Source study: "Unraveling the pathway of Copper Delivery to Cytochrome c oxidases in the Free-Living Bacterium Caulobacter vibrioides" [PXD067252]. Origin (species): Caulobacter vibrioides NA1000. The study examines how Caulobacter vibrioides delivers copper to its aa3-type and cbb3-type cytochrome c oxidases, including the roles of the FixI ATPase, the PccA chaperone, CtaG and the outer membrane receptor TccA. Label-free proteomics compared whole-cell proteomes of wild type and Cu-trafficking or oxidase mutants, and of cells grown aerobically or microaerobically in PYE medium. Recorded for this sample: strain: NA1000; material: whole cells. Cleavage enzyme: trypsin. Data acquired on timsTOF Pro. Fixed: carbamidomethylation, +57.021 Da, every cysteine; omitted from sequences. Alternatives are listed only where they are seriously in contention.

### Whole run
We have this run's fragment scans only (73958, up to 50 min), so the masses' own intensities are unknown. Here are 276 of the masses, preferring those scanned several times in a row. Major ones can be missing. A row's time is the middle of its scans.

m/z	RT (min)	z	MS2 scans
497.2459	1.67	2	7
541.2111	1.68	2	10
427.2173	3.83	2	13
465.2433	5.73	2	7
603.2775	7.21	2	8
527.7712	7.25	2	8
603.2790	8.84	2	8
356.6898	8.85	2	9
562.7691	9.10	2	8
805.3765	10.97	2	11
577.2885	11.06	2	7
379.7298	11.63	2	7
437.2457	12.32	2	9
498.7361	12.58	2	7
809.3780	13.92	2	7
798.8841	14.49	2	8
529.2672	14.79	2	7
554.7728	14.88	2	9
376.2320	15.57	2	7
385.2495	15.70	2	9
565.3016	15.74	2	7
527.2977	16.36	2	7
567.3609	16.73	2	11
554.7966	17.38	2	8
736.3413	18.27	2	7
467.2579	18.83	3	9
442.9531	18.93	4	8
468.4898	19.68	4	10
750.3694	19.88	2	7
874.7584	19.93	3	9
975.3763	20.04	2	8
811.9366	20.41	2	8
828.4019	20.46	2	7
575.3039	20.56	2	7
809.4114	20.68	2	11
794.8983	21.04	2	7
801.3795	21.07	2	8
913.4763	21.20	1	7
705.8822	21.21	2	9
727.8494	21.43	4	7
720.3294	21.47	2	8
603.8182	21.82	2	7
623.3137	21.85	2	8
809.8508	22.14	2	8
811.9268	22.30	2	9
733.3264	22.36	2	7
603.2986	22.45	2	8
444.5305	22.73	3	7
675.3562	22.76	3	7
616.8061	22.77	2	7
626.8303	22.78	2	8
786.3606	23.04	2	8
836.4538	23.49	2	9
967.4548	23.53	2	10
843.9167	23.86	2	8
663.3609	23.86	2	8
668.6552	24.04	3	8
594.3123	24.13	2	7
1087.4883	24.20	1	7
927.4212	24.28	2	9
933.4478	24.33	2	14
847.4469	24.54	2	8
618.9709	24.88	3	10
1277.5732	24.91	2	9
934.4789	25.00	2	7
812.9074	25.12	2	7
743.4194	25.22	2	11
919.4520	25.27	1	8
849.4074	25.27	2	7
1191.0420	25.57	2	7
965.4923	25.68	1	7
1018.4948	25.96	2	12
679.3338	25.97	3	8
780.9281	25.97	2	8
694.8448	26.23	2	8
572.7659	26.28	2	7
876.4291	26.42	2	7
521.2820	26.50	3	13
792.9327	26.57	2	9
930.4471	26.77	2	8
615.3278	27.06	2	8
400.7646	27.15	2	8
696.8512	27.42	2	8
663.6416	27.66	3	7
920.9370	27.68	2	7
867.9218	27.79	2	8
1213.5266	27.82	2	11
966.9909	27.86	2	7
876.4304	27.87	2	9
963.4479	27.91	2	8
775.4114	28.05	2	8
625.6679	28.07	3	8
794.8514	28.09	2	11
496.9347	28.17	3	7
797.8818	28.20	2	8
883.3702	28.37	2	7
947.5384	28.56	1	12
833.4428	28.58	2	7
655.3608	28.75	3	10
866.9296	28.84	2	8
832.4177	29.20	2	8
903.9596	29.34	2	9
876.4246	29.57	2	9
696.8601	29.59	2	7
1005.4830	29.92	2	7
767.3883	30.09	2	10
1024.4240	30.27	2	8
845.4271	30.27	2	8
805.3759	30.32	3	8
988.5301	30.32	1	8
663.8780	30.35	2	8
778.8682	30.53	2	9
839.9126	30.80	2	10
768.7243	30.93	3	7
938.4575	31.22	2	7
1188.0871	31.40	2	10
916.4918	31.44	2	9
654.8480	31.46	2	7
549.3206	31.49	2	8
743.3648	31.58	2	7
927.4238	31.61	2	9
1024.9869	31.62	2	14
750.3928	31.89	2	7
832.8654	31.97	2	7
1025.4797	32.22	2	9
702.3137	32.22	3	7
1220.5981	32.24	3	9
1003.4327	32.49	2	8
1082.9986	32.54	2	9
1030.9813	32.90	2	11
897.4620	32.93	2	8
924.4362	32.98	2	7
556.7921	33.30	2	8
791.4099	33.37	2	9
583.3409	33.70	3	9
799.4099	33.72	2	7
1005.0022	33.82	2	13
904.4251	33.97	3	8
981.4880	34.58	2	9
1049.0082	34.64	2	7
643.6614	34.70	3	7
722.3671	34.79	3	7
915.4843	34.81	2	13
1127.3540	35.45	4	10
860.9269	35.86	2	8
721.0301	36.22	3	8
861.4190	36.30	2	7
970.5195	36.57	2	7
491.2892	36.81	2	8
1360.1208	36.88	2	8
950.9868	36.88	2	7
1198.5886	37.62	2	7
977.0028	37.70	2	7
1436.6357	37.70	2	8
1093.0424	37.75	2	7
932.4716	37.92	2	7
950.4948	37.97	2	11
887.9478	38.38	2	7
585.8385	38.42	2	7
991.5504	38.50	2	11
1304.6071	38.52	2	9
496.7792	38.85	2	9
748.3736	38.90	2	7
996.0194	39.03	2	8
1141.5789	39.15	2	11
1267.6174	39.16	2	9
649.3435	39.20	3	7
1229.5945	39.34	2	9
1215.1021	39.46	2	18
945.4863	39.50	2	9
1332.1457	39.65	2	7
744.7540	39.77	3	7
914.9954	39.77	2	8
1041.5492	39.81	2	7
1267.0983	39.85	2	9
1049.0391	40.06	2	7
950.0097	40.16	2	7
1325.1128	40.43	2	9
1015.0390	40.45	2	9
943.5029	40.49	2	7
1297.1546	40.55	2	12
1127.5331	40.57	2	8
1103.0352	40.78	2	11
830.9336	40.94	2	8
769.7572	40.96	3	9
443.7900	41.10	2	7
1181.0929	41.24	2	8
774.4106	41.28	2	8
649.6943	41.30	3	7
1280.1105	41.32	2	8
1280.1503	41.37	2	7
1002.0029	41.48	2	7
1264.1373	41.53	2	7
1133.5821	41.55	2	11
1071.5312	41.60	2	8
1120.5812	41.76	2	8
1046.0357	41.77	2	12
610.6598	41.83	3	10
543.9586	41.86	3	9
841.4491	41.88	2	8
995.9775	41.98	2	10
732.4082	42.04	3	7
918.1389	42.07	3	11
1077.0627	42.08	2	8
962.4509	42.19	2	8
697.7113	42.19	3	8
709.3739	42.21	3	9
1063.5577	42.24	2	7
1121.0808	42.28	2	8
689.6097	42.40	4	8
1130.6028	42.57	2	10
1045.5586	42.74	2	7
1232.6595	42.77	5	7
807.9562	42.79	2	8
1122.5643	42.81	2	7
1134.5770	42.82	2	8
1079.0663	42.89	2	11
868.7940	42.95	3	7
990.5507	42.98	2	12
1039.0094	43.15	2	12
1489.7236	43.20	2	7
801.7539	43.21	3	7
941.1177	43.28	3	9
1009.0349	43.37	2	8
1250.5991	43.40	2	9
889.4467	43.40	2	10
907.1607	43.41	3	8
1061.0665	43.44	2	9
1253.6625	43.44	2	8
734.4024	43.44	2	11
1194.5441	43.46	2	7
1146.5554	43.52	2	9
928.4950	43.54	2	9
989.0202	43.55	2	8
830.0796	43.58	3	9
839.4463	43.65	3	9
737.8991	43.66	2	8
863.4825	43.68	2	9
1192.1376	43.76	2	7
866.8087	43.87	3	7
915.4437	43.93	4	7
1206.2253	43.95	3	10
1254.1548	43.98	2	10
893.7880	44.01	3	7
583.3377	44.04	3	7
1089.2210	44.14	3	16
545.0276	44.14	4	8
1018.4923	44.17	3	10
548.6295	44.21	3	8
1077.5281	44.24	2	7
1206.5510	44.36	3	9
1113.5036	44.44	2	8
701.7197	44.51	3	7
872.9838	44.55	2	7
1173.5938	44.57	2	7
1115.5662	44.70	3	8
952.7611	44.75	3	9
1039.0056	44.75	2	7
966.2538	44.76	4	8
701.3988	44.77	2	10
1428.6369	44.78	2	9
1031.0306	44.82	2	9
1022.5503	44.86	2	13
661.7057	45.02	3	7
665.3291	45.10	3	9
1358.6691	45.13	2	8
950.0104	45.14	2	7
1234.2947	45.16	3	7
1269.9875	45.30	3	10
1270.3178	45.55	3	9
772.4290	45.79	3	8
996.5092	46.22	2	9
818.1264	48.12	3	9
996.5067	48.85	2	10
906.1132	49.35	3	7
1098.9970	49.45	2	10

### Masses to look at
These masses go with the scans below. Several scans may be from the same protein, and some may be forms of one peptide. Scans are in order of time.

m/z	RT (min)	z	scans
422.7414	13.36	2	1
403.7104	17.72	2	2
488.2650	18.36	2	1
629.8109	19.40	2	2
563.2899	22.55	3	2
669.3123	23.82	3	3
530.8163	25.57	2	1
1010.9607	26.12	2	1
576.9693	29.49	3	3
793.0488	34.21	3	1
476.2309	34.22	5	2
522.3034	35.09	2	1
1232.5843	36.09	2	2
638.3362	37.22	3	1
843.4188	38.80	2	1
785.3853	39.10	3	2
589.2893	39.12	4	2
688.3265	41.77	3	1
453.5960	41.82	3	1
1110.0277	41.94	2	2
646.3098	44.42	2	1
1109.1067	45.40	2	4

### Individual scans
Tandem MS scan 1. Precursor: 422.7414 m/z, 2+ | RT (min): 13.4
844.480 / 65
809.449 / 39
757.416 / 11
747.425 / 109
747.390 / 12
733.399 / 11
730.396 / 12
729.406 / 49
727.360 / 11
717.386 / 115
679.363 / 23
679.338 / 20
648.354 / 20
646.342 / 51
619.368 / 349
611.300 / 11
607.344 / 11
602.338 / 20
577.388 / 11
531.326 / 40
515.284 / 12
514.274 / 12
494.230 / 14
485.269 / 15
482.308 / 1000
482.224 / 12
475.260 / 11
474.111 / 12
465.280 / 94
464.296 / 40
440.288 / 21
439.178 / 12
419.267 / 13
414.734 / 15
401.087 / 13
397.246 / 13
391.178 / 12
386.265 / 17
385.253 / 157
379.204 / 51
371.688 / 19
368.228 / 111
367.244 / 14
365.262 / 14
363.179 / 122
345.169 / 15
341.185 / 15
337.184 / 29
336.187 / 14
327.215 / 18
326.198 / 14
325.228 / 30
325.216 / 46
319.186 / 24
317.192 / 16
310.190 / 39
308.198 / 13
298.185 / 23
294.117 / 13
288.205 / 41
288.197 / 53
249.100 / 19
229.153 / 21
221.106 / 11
Peak labels: 288.205 [y_2], 385.253 [y_3], 482.308 [y_4], 619.368 [y_5], 310.190 [y_5++], 747.425 [y_6], 363.179 [b_3], 367.244 [y_3-H2O], 368.228 [y_3-NH3], 464.296 [y_4-H2O], 465.280 [y_4-NH3], 602.338 [y_5-NH3], 730.396 [y_6-NH3], 345.169 [b_3-H2O], 844.480 [precursor], 308.198 [internal PPL]
Call: PQHPPLR
Conf.: 0.99
Source protein: Prolyl 4-hydroxylase, alpha subunit (CCNA_02912, A0A0H3CBT9)

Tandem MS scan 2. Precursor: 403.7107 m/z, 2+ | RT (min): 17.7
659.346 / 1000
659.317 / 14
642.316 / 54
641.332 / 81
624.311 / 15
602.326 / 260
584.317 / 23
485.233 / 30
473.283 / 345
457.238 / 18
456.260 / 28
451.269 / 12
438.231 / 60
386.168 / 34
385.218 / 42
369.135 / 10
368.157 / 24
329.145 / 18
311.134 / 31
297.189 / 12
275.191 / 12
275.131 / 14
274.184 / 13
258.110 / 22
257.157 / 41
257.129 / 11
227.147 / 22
Peak labels: 274.184 [y_2], 473.283 [y_4], 602.326 [y_5], 659.346 [y_6], 257.157 [y_2-NH3], 385.218 [y_3-NH3], 456.260 [y_4-NH3], 584.317 [y_5-H2O], 641.332 [y_6-H2O], 642.316 [y_6-NH3], 258.110 [internal GEA], 311.134 [internal EAQ-H2O], 329.145 [internal EAQ], 386.168 [internal GEAQ]
Call: FGEAQVR
Conf.: 0.99
Source protein: Prolyl 4-hydroxylase, alpha subunit (CCNA_02912, A0A0H3CBT9)

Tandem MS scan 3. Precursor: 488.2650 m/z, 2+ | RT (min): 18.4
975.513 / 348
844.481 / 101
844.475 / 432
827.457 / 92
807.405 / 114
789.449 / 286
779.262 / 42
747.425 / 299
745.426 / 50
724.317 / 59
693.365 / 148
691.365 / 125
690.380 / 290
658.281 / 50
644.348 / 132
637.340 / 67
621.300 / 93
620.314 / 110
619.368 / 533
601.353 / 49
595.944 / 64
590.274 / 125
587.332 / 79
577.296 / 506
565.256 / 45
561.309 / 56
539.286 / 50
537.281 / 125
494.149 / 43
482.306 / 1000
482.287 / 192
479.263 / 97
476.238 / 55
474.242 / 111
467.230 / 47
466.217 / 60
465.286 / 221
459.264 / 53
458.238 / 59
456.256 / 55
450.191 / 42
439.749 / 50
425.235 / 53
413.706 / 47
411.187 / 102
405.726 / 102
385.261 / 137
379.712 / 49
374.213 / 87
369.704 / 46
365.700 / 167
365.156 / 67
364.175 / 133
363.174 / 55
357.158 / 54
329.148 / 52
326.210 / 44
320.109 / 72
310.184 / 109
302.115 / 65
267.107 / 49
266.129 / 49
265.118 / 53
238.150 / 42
Relative to scan 1, this peptide measures about 131.05 Da heavier. Shared peaks include scan 1's y_3, y_4, y_5, y_5++ and y_6.
Peak labels: 385.261 [y_3], 482.306 [y_4], 619.368 [y_5], 310.184 [y_5++], 747.425 [y_6], 374.213 [y_6++], 844.481 [y_7], 357.158 [b_3], 465.286 [y_4-NH3], 365.700 [y_6-NH3++], 827.457 [y_7-NH3], 479.263 [precursor-H2O++], 975.513 [precursor], 363.174 [internal PQH]
Call: MPQHPPLR
Conf.: 0.99
Source protein: Prolyl 4-hydroxylase, alpha subunit (CCNA_02912, A0A0H3CBT9)

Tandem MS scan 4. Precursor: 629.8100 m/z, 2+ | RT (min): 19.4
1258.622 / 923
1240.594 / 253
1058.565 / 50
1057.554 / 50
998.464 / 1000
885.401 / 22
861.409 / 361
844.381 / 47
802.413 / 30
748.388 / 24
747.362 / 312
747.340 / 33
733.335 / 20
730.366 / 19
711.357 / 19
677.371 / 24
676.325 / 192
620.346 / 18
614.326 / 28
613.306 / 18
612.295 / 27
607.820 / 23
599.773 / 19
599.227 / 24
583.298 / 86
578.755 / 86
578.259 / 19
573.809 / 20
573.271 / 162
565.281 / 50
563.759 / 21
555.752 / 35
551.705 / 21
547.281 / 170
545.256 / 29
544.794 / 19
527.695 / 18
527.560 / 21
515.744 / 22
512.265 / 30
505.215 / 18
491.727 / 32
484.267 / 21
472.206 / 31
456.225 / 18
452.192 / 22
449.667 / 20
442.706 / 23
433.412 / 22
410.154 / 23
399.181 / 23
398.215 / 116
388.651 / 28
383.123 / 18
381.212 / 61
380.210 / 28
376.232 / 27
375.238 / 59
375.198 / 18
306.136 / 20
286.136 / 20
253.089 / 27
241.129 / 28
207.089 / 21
Peak labels: 375.238 [y_3], 547.281 [y_5], 676.325 [y_6], 747.362 [y_7], 861.409 [y_8], 998.464 [y_9], 573.271 [y_10++], 398.215 [b_3], 512.265 [b_4], 583.298 [b_5], 442.706 [b_8++], 844.381 [y_8-NH3], 380.210 [b_3-H2O], 565.281 [b_5-H2O], 484.267 [a_4], 1258.622 [precursor], 452.192 [internal HNAE]
Call: LFHNAEGDVTR
Conf.: 0.99
Source protein: Prolyl 4-hydroxylase, alpha subunit (CCNA_02912, A0A0H3CBT9)

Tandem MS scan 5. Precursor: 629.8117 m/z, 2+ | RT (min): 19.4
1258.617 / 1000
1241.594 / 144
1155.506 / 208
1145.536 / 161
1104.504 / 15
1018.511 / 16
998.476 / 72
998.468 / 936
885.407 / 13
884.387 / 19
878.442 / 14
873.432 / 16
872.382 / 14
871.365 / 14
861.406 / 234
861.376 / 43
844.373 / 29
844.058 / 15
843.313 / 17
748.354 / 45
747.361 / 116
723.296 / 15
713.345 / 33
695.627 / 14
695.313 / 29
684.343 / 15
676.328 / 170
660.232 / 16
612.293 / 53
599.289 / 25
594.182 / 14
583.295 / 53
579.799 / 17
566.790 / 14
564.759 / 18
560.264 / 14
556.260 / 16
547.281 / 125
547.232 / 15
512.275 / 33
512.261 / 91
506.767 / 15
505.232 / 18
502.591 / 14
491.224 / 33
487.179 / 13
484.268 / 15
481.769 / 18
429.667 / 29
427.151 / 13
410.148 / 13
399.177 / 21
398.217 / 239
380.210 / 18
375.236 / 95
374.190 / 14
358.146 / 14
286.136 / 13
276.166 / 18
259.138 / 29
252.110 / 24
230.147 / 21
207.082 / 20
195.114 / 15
The same precursor as scan 4 and at about the same time. Recurring here: that scan's b_4, b_5, y_3, y_5, y_6, y_7, y_8 and y_9.
Peak labels: 276.166 [y_2], 375.236 [y_3], 547.281 [y_5], 676.328 [y_6], 747.361 [y_7], 374.190 [y_7++], 861.406 [y_8], 998.468 [y_9], 1145.536 [y_10], 398.217 [b_3], 512.261 [b_4], 583.295 [b_5], 884.387 [b_8], 259.138 [y_2-NH3], 844.373 [y_8-NH3], 491.224 [y_9-NH3++], 564.759 [y_10-NH3++], 380.210 [b_3-H2O], 695.313 [b_6-NH3], 484.268 [a_4], 1258.617 [precursor], 252.110 [internal HN], 399.177 [internal FHN]
Call: LFHNAEGDVTR
Conf.: 0.99
Source protein: Prolyl 4-hydroxylase, alpha subunit (CCNA_02912, A0A0H3CBT9)

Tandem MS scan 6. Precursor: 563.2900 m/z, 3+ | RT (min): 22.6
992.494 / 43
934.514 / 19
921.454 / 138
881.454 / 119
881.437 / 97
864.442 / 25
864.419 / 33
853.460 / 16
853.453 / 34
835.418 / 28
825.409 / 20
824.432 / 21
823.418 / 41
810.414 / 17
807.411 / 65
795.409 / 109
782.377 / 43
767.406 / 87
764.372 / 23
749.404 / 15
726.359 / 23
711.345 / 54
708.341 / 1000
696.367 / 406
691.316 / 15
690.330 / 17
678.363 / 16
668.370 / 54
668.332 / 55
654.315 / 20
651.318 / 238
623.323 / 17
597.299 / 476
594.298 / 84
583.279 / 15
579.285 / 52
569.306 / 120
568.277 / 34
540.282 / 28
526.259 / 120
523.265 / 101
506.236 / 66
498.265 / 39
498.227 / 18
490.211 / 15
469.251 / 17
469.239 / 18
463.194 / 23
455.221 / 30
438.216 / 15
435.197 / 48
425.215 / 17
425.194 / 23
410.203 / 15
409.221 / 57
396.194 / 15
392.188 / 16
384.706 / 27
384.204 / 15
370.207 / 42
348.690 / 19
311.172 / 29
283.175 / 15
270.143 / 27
Peak labels: 921.454 [y_8], 992.494 [y_9], 526.259 [b_6], 696.367 [b_8], 348.690 [b_8++], 767.406 [b_9], 384.204 [b_9++], 506.236 [b_11++], 726.359 [b_15++], 678.363 [b_8-H2O], 749.404 [b_9-H2O], 864.419 [b_10-H2O], 498.265 [a_6], 668.370 [a_8]
Call: AKGGDPVAADEVLVEFA
Conf.: 0.65
Competing matches: other, probability 0.35
Source protein: propionyl-CoA carboxylase (CCNA_02261, A0A0H3CA85), if the peptide is right

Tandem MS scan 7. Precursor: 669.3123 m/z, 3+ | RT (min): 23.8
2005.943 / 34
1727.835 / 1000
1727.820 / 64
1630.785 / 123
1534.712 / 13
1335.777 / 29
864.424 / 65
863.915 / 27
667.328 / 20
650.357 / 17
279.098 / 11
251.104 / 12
Peak labels: 650.357 [y_6], 667.328 [y_13++], 1630.785 [y_16], 1727.835 [y_17], 864.424 [y_17++], 279.098 [b_2], 251.104 [a_2]
Call: YDPPAEGDKDGPNGGYVVR
Conf.: 0.60
Competing matches: other, probability 0.40
Source protein: propionyl-CoA carboxylase (CCNA_02261, A0A0H3CA85), if the peptide is right

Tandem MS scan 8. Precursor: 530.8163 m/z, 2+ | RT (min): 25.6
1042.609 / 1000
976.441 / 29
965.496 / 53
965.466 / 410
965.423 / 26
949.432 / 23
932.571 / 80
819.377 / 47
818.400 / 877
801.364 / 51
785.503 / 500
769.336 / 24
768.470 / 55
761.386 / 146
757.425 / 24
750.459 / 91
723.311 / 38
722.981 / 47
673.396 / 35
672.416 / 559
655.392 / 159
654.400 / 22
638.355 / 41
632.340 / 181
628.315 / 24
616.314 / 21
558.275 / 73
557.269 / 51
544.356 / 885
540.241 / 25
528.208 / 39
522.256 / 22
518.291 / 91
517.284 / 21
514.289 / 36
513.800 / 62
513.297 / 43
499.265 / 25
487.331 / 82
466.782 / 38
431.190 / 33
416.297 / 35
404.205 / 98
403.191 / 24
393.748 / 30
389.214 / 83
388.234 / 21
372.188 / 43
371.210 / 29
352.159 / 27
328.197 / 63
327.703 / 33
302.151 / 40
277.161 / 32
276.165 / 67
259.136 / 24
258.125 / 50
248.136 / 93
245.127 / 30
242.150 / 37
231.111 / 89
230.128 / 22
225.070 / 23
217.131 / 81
Peak labels: 416.297 [y_3], 487.331 [y_4], 544.356 [y_5], 672.416 [y_6], 785.503 [y_7], 932.571 [y_8], 466.782 [y_8++], 389.214 [b_3], 517.284 [b_4], 655.392 [y_6-NH3], 328.197 [y_6-NH3++], 768.470 [y_7-NH3], 258.125 [b_2-H2O], 371.210 [b_3-H2O], 372.188 [b_3-NH3], 499.265 [b_4-H2O], 557.269 [b_5-NH3], 628.315 [b_6-NH3], 248.136 [a_2], 242.150 [internal LQ]
Call: QFLQGALKR
Conf.: 0.99
Source protein: Prolyl 4-hydroxylase, alpha subunit (CCNA_02912, A0A0H3CBT9)

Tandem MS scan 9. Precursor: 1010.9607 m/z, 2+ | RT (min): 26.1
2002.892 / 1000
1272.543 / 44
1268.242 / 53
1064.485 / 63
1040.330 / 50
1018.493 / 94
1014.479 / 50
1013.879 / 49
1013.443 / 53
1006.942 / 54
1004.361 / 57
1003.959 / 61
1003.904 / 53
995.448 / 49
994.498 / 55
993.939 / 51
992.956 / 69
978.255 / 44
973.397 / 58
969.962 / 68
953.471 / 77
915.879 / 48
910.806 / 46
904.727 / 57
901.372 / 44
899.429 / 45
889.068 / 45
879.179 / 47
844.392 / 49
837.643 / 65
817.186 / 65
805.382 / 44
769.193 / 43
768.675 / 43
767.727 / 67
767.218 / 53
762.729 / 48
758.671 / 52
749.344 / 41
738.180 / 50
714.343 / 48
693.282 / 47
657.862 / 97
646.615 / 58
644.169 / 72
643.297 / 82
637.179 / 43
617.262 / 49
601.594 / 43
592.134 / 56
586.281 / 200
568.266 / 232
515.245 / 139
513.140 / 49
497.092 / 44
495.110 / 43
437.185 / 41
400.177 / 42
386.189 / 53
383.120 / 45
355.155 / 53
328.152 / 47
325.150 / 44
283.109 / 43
Peak labels: -
Call: unidentified

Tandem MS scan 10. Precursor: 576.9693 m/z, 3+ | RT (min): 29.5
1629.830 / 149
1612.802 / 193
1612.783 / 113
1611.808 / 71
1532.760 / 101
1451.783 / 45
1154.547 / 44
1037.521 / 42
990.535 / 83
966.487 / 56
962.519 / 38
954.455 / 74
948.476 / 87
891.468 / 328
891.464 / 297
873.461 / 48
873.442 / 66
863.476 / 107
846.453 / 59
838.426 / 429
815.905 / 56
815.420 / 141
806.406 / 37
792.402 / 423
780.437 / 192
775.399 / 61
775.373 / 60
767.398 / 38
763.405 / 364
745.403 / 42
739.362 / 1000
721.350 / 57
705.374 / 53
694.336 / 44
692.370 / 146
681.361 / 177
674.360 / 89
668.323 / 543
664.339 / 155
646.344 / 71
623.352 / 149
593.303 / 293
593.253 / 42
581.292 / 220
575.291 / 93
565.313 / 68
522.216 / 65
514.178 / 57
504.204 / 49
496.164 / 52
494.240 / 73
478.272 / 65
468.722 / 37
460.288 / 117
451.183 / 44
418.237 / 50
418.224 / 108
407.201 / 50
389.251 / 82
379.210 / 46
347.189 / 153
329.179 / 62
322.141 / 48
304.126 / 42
Peak labels: 347.189 [y_3], 418.224 [y_4], 581.292 [y_5], 668.323 [y_6], 739.362 [y_7], 838.426 [y_8], 966.487 [y_9], 1037.521 [y_10], 1532.760 [y_15], 1629.830 [y_16], 815.420 [y_16++], 593.303 [b_6], 692.370 [b_7], 763.405 [b_8], 891.468 [b_9], 990.535 [b_10], 329.179 [y_3-H2O], 721.350 [y_7-H2O], 948.476 [y_9-H2O], 1611.808 [y_16-H2O], 1612.802 [y_16-NH3], 806.406 [y_16-H2O++], 575.291 [b_6-H2O], 674.360 [b_7-H2O], 745.403 [b_8-H2O], 873.461 [b_9-H2O], 863.476 [a_9], 304.126 [internal ASY-H2O], 322.141 [internal ASY], 407.201 [internal PTAH], 451.183 [internal SYAE]
Call: VPTAHSVAQVASYAEAK
Conf.: 0.99
Source protein: Prolyl 4-hydroxylase, alpha subunit (CCNA_02912, A0A0H3CBT9)

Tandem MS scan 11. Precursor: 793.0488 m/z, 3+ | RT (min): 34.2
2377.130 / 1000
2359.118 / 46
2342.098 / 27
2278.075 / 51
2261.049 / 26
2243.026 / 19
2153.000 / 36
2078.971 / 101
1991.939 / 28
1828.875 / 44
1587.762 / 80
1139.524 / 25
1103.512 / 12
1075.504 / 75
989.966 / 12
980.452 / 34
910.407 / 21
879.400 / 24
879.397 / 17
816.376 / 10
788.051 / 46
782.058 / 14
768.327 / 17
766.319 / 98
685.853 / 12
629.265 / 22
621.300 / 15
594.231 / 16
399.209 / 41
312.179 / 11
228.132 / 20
Peak labels: 312.179 [y_2], 399.209 [y_3], 629.265 [y_5], 766.319 [y_6], 879.400 [y_7], 980.452 [y_8], 1828.875 [y_15], 1991.939 [y_16], 2078.971 [y_17], 1075.504 [y_18++], 2278.075 [y_19], 1139.524 [y_19++], 228.132 [b_2], 989.966 [b_17++], 2261.049 [y_19-NH3], 2377.130 [precursor]
Call: VQASYYRPGDFLTLHDDSHR
Conf.: 0.99
Source protein: Prolyl 4-hydroxylase, alpha subunit (CCNA_02912, A0A0H3CBT9)

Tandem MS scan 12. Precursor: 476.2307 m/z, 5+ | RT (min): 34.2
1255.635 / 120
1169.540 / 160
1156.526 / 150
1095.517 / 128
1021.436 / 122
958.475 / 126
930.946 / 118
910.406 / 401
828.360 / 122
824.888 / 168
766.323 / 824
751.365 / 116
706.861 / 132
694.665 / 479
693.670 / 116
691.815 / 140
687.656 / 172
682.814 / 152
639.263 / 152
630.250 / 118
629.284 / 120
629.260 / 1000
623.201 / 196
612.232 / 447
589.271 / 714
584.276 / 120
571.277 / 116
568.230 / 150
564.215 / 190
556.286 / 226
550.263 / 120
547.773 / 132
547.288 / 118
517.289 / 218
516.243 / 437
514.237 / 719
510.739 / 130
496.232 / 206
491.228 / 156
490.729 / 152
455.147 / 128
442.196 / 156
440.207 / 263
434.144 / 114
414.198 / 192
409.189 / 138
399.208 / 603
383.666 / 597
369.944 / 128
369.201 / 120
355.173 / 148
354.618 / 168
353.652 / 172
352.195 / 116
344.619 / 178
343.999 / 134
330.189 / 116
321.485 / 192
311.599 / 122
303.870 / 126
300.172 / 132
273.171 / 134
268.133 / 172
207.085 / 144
The same neutral mass as scan 11, at another charge and at about the same time. The peaks in common include scan 11's y_3, y_5 and y_6.
Peak labels: 399.208 [y_3], 514.237 [y_4], 629.260 [y_5], 766.323 [y_6], 383.666 [y_6++], 440.207 [y_7++], 490.729 [y_8++], 693.670 [y_17+++], 496.232 [y_4-H2O], 612.232 [y_5-NH3], 824.888 [y_14-NH3++], 491.228 [y_8++ isotope]
Call: VQASYYRPGDFLTLHDDSHR
Conf.: 0.90
Source protein: Prolyl 4-hydroxylase, alpha subunit (CCNA_02912, A0A0H3CBT9)

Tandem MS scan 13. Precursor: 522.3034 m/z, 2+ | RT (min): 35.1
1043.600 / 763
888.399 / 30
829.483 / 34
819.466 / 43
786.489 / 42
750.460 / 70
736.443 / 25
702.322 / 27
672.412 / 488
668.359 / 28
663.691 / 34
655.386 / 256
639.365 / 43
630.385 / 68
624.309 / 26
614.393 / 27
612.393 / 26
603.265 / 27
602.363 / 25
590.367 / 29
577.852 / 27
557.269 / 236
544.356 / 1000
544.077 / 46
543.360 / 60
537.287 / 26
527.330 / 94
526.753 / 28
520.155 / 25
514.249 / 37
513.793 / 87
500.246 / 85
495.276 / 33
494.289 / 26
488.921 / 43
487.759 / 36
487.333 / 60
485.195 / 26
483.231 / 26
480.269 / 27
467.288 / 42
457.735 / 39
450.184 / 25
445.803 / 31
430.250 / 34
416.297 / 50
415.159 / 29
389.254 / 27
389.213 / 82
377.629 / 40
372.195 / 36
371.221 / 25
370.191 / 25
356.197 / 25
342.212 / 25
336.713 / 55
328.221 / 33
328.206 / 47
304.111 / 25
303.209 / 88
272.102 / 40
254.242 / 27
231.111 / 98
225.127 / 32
Relative to scan 8, the neutral mass is about 17.03 Da lighter. Recurring here: that scan's y_3, y_4, y_5 and y_6. Moved by the same mass: that scan's b_3 to 372.195, b_4 to 500.246.
Peak labels: 303.209 [y_2], 416.297 [y_3], 487.333 [y_4], 544.356 [y_5], 672.412 [y_6], 336.713 [y_6++], 372.195 [b_3], 500.246 [b_4], 557.269 [b_5], 527.330 [y_5-NH3], 655.386 [y_6-NH3], 483.231 [b_4-NH3], 231.111 [a_2], 513.793 [precursor-NH3++], 1043.600 [precursor]
Call: (pyro)-QFLQGALKR
Conf.: 0.99
Source protein: Prolyl 4-hydroxylase, alpha subunit (CCNA_02912, A0A0H3CBT9)

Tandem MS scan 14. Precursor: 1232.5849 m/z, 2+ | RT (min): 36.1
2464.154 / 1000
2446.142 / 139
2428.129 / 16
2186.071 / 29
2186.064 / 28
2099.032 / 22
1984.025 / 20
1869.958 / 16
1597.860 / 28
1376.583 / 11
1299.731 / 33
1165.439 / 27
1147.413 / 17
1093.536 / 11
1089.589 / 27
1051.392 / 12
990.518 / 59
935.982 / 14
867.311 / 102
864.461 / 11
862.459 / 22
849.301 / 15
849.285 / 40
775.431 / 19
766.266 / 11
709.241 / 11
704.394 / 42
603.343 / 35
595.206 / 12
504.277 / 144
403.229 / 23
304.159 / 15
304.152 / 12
Peak labels: 304.159 [y_2], 403.229 [y_3], 504.277 [y_4], 603.343 [y_5], 704.394 [y_6], 775.431 [y_7], 862.459 [y_8], 990.518 [y_9], 1089.589 [y_10], 1299.731 [y_12], 1597.860 [y_15], 1869.958 [y_19], 2099.032 [y_21], 2186.071 [y_22], 1093.536 [y_22++], 595.206 [b_5], 709.241 [b_7], 766.266 [b_8], 867.311 [b_9], 1051.392 [b_11], 1165.439 [b_12], 849.301 [b_9-H2O], 1147.413 [b_12-H2O], 2464.154 [precursor]
Call: DYSNDGGGTPSNPIVQSATVTVER
Conf.: 0.99
Source protein: Uncharacterized protein (CCNA_00589, A0A0H3C658)

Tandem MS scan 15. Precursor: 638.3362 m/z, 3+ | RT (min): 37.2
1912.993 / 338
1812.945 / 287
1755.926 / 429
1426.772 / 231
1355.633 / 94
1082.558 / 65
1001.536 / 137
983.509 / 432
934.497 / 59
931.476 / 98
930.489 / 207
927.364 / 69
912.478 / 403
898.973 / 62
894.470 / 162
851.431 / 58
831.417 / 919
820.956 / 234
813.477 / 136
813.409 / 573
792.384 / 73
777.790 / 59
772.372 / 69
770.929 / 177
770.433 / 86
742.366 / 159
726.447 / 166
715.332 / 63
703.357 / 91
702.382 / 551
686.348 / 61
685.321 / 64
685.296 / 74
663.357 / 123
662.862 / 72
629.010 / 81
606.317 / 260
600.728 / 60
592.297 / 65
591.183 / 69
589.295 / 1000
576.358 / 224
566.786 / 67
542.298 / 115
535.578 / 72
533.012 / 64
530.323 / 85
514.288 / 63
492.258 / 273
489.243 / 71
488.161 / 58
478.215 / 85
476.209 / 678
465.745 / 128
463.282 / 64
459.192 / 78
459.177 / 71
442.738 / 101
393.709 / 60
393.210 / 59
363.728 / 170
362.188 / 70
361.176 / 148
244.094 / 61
Peak labels: 476.209 [y_4], 589.295 [y_5], 702.382 [y_6], 831.417 [y_7], 930.489 [y_8], 465.745 [y_8++], 1001.536 [y_9], 742.366 [b_8], 813.409 [b_9], 912.478 [b_10], 983.509 [b_11], 492.258 [b_11++], 606.317 [b_13++], 662.862 [b_14++], 459.177 [y_4-NH3], 542.298 [y_10-NH3++], 894.470 [b_10-H2O], 1912.993 [precursor], 244.094 [internal GGE]
Call: VKVGGEDGAVAVELLDEGR
Conf.: 0.90
Source protein: propionyl-CoA carboxylase (CCNA_02261, A0A0H3CA85)
Likely also present: TGDTLCDPLKSPVILER [z=3] - 726.447 [y_6], 813.477 [y_7], 1426.772 [y_12], 1755.926 [y_15], 1812.945 [y_16]

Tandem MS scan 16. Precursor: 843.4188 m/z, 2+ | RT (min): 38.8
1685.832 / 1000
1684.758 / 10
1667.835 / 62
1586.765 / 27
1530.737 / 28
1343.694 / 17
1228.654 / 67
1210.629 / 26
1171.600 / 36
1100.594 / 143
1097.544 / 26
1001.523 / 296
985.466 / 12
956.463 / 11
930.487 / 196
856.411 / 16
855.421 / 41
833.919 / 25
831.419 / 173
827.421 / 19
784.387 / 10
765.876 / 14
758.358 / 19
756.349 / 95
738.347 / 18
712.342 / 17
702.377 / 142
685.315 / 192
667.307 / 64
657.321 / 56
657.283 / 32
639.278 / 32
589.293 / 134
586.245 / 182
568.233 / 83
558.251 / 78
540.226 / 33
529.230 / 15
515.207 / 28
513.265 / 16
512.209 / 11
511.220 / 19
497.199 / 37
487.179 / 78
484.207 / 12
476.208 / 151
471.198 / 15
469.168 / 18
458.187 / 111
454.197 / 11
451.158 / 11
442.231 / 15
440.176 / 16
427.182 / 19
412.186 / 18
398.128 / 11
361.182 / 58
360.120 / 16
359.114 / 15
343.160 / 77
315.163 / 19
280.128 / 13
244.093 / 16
Relative to scan 15, the neutral mass is about 227.16 Da lighter. The peaks in common include scan 15's y_4, y_5, y_6, y_7, y_8 and y_9. Shifted by that mass: that scan's b_8 to 515.207 (b_6 here), b_9 to 586.245 (b_7 here), b_10 to 685.315 (b_8 here), b_11 to 756.349 (b_9 here).
Peak labels: 361.182 [y_3], 476.208 [y_4], 589.293 [y_5], 702.377 [y_6], 831.419 [y_7], 930.487 [y_8], 1001.523 [y_9], 1100.594 [y_10], 1228.654 [y_12], 1586.765 [y_16], 343.160 [b_4], 458.187 [b_5], 515.207 [b_6], 586.245 [b_7], 685.315 [b_8], 756.349 [b_9], 855.421 [b_10], 1097.544 [b_12], 1210.629 [b_13], 440.176 [b_5-H2O], 497.199 [b_6-H2O], 568.233 [b_7-H2O], 667.307 [b_8-H2O], 738.347 [b_9-H2O], 315.163 [a_4], 558.251 [a_7], 657.321 [a_8], 827.421 [a_10], 1685.832 [precursor], 244.093 [internal GGE]
Call: VGGEDGAVAVELLDEGR
Conf.: 0.99
Source protein: propionyl-CoA carboxylase (CCNA_02261, A0A0H3CA85)

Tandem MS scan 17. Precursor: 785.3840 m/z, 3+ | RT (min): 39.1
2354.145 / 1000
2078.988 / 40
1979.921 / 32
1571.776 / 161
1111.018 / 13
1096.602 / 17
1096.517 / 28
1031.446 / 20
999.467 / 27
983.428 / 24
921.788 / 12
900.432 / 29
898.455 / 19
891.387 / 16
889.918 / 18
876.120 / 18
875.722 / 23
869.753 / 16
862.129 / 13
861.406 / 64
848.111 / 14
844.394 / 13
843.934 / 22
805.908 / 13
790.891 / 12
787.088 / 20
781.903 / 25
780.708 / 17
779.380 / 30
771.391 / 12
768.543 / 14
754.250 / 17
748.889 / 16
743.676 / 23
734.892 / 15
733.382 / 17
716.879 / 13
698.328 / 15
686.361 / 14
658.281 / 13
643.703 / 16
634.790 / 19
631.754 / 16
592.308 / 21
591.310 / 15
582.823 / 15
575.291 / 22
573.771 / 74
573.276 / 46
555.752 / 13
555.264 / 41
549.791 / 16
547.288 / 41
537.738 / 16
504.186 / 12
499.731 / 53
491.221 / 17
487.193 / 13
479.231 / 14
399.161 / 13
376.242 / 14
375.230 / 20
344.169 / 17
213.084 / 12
Relative to scan 5, this peptide measures about 1095.52 Da heavier. Recurring here: that scan's y_3, y_5 and y_8. Shifted by that mass: scan 5's b_8 to 1979.921 (b_17 here).
Peak labels: 375.230 [y_3], 547.288 [y_5], 861.406 [y_8], 499.731 [y_9++], 573.276 [y_10++], 686.361 [y_12++], 900.432 [y_16++], 555.264 [b_4], 1096.517 [b_9], 1979.921 [b_17], 2078.988 [b_18], 844.394 [y_8-NH3], 491.221 [y_9-NH3++], 779.380 [precursor-H2O+++], 2354.145 [precursor]
Call: WRPDWGGQLLFHNAEGDVTR
Conf.: 0.90
Source protein: Prolyl 4-hydroxylase, alpha subunit (CCNA_02912, A0A0H3CBT9)

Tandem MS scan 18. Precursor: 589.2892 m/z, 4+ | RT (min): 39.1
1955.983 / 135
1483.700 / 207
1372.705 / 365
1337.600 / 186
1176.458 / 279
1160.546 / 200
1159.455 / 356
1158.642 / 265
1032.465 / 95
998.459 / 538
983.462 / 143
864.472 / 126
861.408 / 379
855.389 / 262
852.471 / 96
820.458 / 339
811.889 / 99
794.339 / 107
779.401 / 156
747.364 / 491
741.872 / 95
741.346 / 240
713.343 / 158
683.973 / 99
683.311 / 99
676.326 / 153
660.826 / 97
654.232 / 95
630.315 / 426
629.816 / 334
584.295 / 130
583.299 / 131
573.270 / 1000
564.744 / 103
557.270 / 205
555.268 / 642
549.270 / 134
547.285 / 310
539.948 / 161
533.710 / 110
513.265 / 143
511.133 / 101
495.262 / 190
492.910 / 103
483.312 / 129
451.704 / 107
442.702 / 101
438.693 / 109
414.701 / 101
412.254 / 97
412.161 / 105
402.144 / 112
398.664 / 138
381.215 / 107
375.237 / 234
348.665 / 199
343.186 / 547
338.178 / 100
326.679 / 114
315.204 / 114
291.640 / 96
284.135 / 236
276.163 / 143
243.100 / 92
The same neutral mass as scan 17, at another charge and at about the same time. Recurring here: scan 17's b_4, y_3, y_5, y_8 and y_10++.
Peak labels: 276.163 [y_2], 375.237 [y_3], 547.285 [y_5], 676.326 [y_6], 747.364 [y_7], 861.408 [y_8], 998.459 [y_9], 573.270 [y_10++], 629.816 [y_11++], 343.186 [b_2], 555.268 [b_4], 741.346 [b_5], 855.389 [b_7], 983.462 [b_8], 741.872 [y_13-NH3++], 412.254 [internal GQLL], 630.315 [y_11++ isotope]
Call: WRPDWGGQLLFHNAEGDVTR
Conf.: 0.99
Source protein: Prolyl 4-hydroxylase, alpha subunit (CCNA_02912, A0A0H3CBT9)

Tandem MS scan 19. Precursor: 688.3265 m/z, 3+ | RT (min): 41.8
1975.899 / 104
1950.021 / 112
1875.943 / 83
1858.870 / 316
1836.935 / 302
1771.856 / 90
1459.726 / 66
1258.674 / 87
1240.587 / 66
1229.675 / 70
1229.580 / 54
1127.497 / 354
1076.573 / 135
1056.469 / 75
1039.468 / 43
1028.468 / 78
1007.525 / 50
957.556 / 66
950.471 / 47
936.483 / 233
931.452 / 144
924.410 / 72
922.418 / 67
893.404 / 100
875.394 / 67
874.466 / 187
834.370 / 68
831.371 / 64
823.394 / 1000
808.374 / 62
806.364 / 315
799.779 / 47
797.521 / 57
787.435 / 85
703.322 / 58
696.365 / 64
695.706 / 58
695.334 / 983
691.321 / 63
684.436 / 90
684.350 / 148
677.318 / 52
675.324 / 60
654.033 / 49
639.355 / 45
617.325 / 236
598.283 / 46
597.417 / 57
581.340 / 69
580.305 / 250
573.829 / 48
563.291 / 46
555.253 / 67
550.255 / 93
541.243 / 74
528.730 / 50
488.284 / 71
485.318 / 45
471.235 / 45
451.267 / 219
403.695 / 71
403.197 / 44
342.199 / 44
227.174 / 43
Peak labels: 451.267 [y_3], 580.305 [y_4], 695.334 [y_5], 823.394 [y_6], 936.483 [y_7], 1007.525 [y_8], 1771.856 [y_14], 1858.870 [y_15], 675.324 [b_6], 806.364 [b_7], 893.404 [b_8], 1056.469 [b_9], 528.730 [b_9++], 1127.497 [b_10], 1240.587 [b_11], 563.291 [y_4-NH3], 677.318 [y_5-H2O], 403.197 [y_6-H2O++], 403.695 [y_6-NH3++], 875.394 [b_8-H2O], 555.253 [b_10-H2O++], 1028.468 [a_9], 471.235 [internal SFVH]
Call: GFSFVHMSYALQDEYLR
Conf.: 0.99
Source protein: Prolyl 4-hydroxylase, alpha subunit (CCNA_02912, A0A0H3CBT9)
Likely also present: ILDLIQHDAGLSVAEIAER [z=3] - 227.174 [b_2], 488.284 [y_4], 617.325 [y_5], 787.435 [y_7], 874.466 [y_8], 1076.573 [b_10], 1836.935 [y_17], 1950.021 [y_18]

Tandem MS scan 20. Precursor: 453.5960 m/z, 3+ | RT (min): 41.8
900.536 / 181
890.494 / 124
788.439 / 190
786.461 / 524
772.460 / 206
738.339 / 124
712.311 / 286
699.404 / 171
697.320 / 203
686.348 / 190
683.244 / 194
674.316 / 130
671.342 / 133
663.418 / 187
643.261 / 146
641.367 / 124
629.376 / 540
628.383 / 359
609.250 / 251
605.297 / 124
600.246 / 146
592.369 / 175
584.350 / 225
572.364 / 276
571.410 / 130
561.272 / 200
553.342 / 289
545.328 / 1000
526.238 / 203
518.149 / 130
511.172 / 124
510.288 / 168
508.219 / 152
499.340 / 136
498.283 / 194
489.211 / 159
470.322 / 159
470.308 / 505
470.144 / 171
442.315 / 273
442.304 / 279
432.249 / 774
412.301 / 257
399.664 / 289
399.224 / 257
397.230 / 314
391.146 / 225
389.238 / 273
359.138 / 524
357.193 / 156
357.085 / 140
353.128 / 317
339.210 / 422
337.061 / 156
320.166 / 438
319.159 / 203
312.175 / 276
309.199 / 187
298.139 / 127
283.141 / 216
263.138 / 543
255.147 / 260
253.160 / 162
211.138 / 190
Peak labels: 319.159 [y_3], 432.249 [y_4], 545.328 [y_5], 788.439 [y_7], 470.308 [b_4], 628.383 [b_6], 339.210 [b_3-H2O], 553.342 [b_5-H2O], 399.224 [b_7-NH3++], 442.315 [a_4], 357.193 [internal GWL]
Call: RLSLTGWLLGDK
Conf.: 0.99
Source protein: Prolyl 4-hydroxylase, alpha subunit (CCNA_02912, A0A0H3CBT9)

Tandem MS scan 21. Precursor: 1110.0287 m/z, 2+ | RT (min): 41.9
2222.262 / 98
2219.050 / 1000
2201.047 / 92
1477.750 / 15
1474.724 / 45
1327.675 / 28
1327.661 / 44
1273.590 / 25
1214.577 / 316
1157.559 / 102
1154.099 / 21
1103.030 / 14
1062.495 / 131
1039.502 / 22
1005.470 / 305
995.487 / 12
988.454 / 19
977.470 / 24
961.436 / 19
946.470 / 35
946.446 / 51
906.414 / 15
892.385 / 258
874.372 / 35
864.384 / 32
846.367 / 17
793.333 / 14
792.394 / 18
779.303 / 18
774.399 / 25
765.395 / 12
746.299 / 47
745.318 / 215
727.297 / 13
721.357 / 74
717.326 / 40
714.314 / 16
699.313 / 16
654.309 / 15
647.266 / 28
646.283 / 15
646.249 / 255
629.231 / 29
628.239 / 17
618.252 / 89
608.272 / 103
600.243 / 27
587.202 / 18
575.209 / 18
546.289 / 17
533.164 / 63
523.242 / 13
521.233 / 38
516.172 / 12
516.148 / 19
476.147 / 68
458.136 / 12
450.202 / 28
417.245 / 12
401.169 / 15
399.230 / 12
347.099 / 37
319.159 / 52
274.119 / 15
Peak labels: 319.159 [y_3], 450.202 [y_4], 521.233 [y_5], 608.272 [y_6], 721.357 [y_7], 792.394 [y_8], 946.470 [y_10], 1157.559 [y_12], 1214.577 [y_13], 1327.661 [y_14], 1474.724 [y_15], 347.099 [b_3], 476.147 [b_4], 533.164 [b_5], 646.249 [b_6], 745.318 [b_7], 892.385 [b_8], 1005.470 [b_9], 1062.495 [b_10], 1273.590 [b_12], 458.136 [b_4-H2O], 628.239 [b_6-H2O], 727.297 [b_7-H2O], 874.372 [b_8-H2O], 618.252 [a_6], 717.326 [a_7], 977.470 [a_9], 2219.050 [precursor]
Call: CADEGIVFIGPNPGAISAMGDK
Conf.: 0.99
Source protein: propionyl-CoA carboxylase (CCNA_02261, A0A0H3CA85)

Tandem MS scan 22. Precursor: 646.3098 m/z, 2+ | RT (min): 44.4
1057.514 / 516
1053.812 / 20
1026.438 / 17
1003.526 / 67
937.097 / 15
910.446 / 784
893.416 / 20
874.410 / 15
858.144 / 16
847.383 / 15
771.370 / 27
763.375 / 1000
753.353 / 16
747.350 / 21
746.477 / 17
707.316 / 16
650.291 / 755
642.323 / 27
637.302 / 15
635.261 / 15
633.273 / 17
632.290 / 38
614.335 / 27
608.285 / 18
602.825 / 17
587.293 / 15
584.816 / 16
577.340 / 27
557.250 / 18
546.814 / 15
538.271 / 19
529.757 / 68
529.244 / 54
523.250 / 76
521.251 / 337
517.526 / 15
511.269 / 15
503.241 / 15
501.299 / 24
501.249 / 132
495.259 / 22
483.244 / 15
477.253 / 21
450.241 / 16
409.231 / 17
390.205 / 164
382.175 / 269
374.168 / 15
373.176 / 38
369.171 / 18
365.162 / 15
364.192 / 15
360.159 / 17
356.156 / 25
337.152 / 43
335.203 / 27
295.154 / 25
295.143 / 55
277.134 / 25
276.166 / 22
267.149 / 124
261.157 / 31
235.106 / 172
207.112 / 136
Peak labels: 276.166 [y_2], 390.205 [y_3], 521.251 [y_4], 650.291 [y_5], 763.375 [y_6], 910.446 [y_7], 1057.514 [y_8], 235.106 [b_2], 382.175 [b_3], 529.244 [b_4], 642.323 [b_5], 771.370 [b_6], 373.176 [y_3-NH3], 503.241 [y_4-H2O], 632.290 [y_5-H2O], 633.273 [y_5-NH3], 893.416 [y_7-NH3], 753.353 [b_6-H2O], 207.112 [a_2], 501.249 [a_4], 614.335 [a_5], 637.302 [precursor-H2O++], 261.157 [internal FL], 267.149 [internal FF-CO], 295.143 [internal FF]
Call: SFFFLEMNTR
Conf.: 0.99
Source protein: propionyl-CoA carboxylase (CCNA_02261, A0A0H3CA85)

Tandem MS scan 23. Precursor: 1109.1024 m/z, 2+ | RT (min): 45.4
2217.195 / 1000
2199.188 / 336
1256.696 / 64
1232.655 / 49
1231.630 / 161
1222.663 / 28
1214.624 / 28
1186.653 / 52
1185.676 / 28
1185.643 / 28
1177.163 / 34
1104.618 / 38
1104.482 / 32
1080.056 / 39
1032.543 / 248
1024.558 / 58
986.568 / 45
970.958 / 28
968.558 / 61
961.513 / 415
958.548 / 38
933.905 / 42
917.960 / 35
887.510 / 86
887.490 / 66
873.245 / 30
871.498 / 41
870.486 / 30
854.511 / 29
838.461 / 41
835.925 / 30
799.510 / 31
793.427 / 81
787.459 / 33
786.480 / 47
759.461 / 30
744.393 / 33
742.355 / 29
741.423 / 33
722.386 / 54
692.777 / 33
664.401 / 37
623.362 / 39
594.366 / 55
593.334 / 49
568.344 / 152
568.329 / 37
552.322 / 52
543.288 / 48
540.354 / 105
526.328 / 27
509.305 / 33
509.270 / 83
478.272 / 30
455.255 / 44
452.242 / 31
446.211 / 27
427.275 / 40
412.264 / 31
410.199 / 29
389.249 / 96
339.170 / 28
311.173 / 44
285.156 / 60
Peak labels: 389.249 [y_3], 593.334 [y_5], 722.386 [y_6], 793.427 [y_7], 961.513 [y_9], 1032.543 [y_10], 1231.630 [y_12], 455.255 [b_5], 568.344 [b_6], 887.490 [b_9], 986.568 [b_10], 1185.676 [b_12], 1256.696 [b_13], 543.288 [y_11-H2O++], 1214.624 [y_12-NH3], 870.486 [b_9-NH3], 968.558 [b_10-H2O], 2217.195 [precursor], 285.156 [internal LNG], 311.173 [internal AAPA]
Call: AVLNGLAFTVQAAPAAEGFTIR
Conf.: 0.90
Source protein: propionyl-CoA carboxylase (CCNA_02261, A0A0H3CA85)

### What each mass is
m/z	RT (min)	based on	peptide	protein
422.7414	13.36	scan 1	PQHPPLR	Prolyl 4-hydroxylase, alpha subunit (A0A0H3CBT9)
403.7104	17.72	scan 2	FGEAQVR	Prolyl 4-hydroxylase, alpha subunit (A0A0H3CBT9)
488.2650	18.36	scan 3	MPQHPPLR	Prolyl 4-hydroxylase, alpha subunit (A0A0H3CBT9)
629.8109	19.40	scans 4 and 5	LFHNAEGDVTR	Prolyl 4-hydroxylase, alpha subunit (A0A0H3CBT9)
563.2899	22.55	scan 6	AKGGDPVAADEVLVEFA (uncertain)	propionyl-CoA carboxylase (A0A0H3CA85), if the peptide is right
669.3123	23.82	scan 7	YDPPAEGDKDGPNGGYVVR (uncertain)	propionyl-CoA carboxylase (A0A0H3CA85), if the peptide is right
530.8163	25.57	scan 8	QFLQGALKR	Prolyl 4-hydroxylase, alpha subunit (A0A0H3CBT9)
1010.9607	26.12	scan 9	unassigned	-
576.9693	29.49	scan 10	VPTAHSVAQVASYAEAK	Prolyl 4-hydroxylase, alpha subunit (A0A0H3CBT9)
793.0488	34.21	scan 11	VQASYYRPGDFLTLHDDSHR	Prolyl 4-hydroxylase, alpha subunit (A0A0H3CBT9)
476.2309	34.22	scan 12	VQASYYRPGDFLTLHDDSHR	Prolyl 4-hydroxylase, alpha subunit (A0A0H3CBT9)
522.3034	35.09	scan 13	(pyro)-QFLQGALKR	Prolyl 4-hydroxylase, alpha subunit (A0A0H3CBT9)
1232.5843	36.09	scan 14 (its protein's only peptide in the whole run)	DYSNDGGGTPSNPIVQSATVTVER	Uncharacterized protein (A0A0H3C658) (rests on one peptide)
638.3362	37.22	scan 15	VKVGGEDGAVAVELLDEGR	propionyl-CoA carboxylase (A0A0H3CA85)
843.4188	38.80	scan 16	VGGEDGAVAVELLDEGR	propionyl-CoA carboxylase (A0A0H3CA85)
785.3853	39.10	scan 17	WRPDWGGQLLFHNAEGDVTR	Prolyl 4-hydroxylase, alpha subunit (A0A0H3CBT9)
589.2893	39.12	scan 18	WRPDWGGQLLFHNAEGDVTR	Prolyl 4-hydroxylase, alpha subunit (A0A0H3CBT9)
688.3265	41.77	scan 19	GFSFVHMSYALQDEYLR	Prolyl 4-hydroxylase, alpha subunit (A0A0H3CBT9)
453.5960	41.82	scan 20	RLSLTGWLLGDK	Prolyl 4-hydroxylase, alpha subunit (A0A0H3CBT9)
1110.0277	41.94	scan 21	CADEGIVFIGPNPGAISAMGDK	propionyl-CoA carboxylase (A0A0H3CA85)
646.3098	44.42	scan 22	SFFFLEMNTR	propionyl-CoA carboxylase (A0A0H3CA85)
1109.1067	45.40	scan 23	AVLNGLAFTVQAAPAAEGFTIR	propionyl-CoA carboxylase (A0A0H3CA85)

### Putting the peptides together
- Scans 1, 2, 3, 4, 5, 8, 10, 11, 12, 13, 17, 18, 19 and 20: 10 peptides of Prolyl 4-hydroxylase, alpha subunit (CCNA_02912, A0A0H3CBT9). These scans cover residues 1-8, 73-88, 92-108, 144-163, 179-198 and 212-240 of its 243 residues.
- Scans 15, 16, 21, 22 and 23: 5 peptides of propionyl-CoA carboxylase (CCNA_02261, A0A0H3CA85). These scans cover residues 95-116, 283-292, 512-530 and 548-569 of its 669 residues. Scans 6 and 7 may belong here too.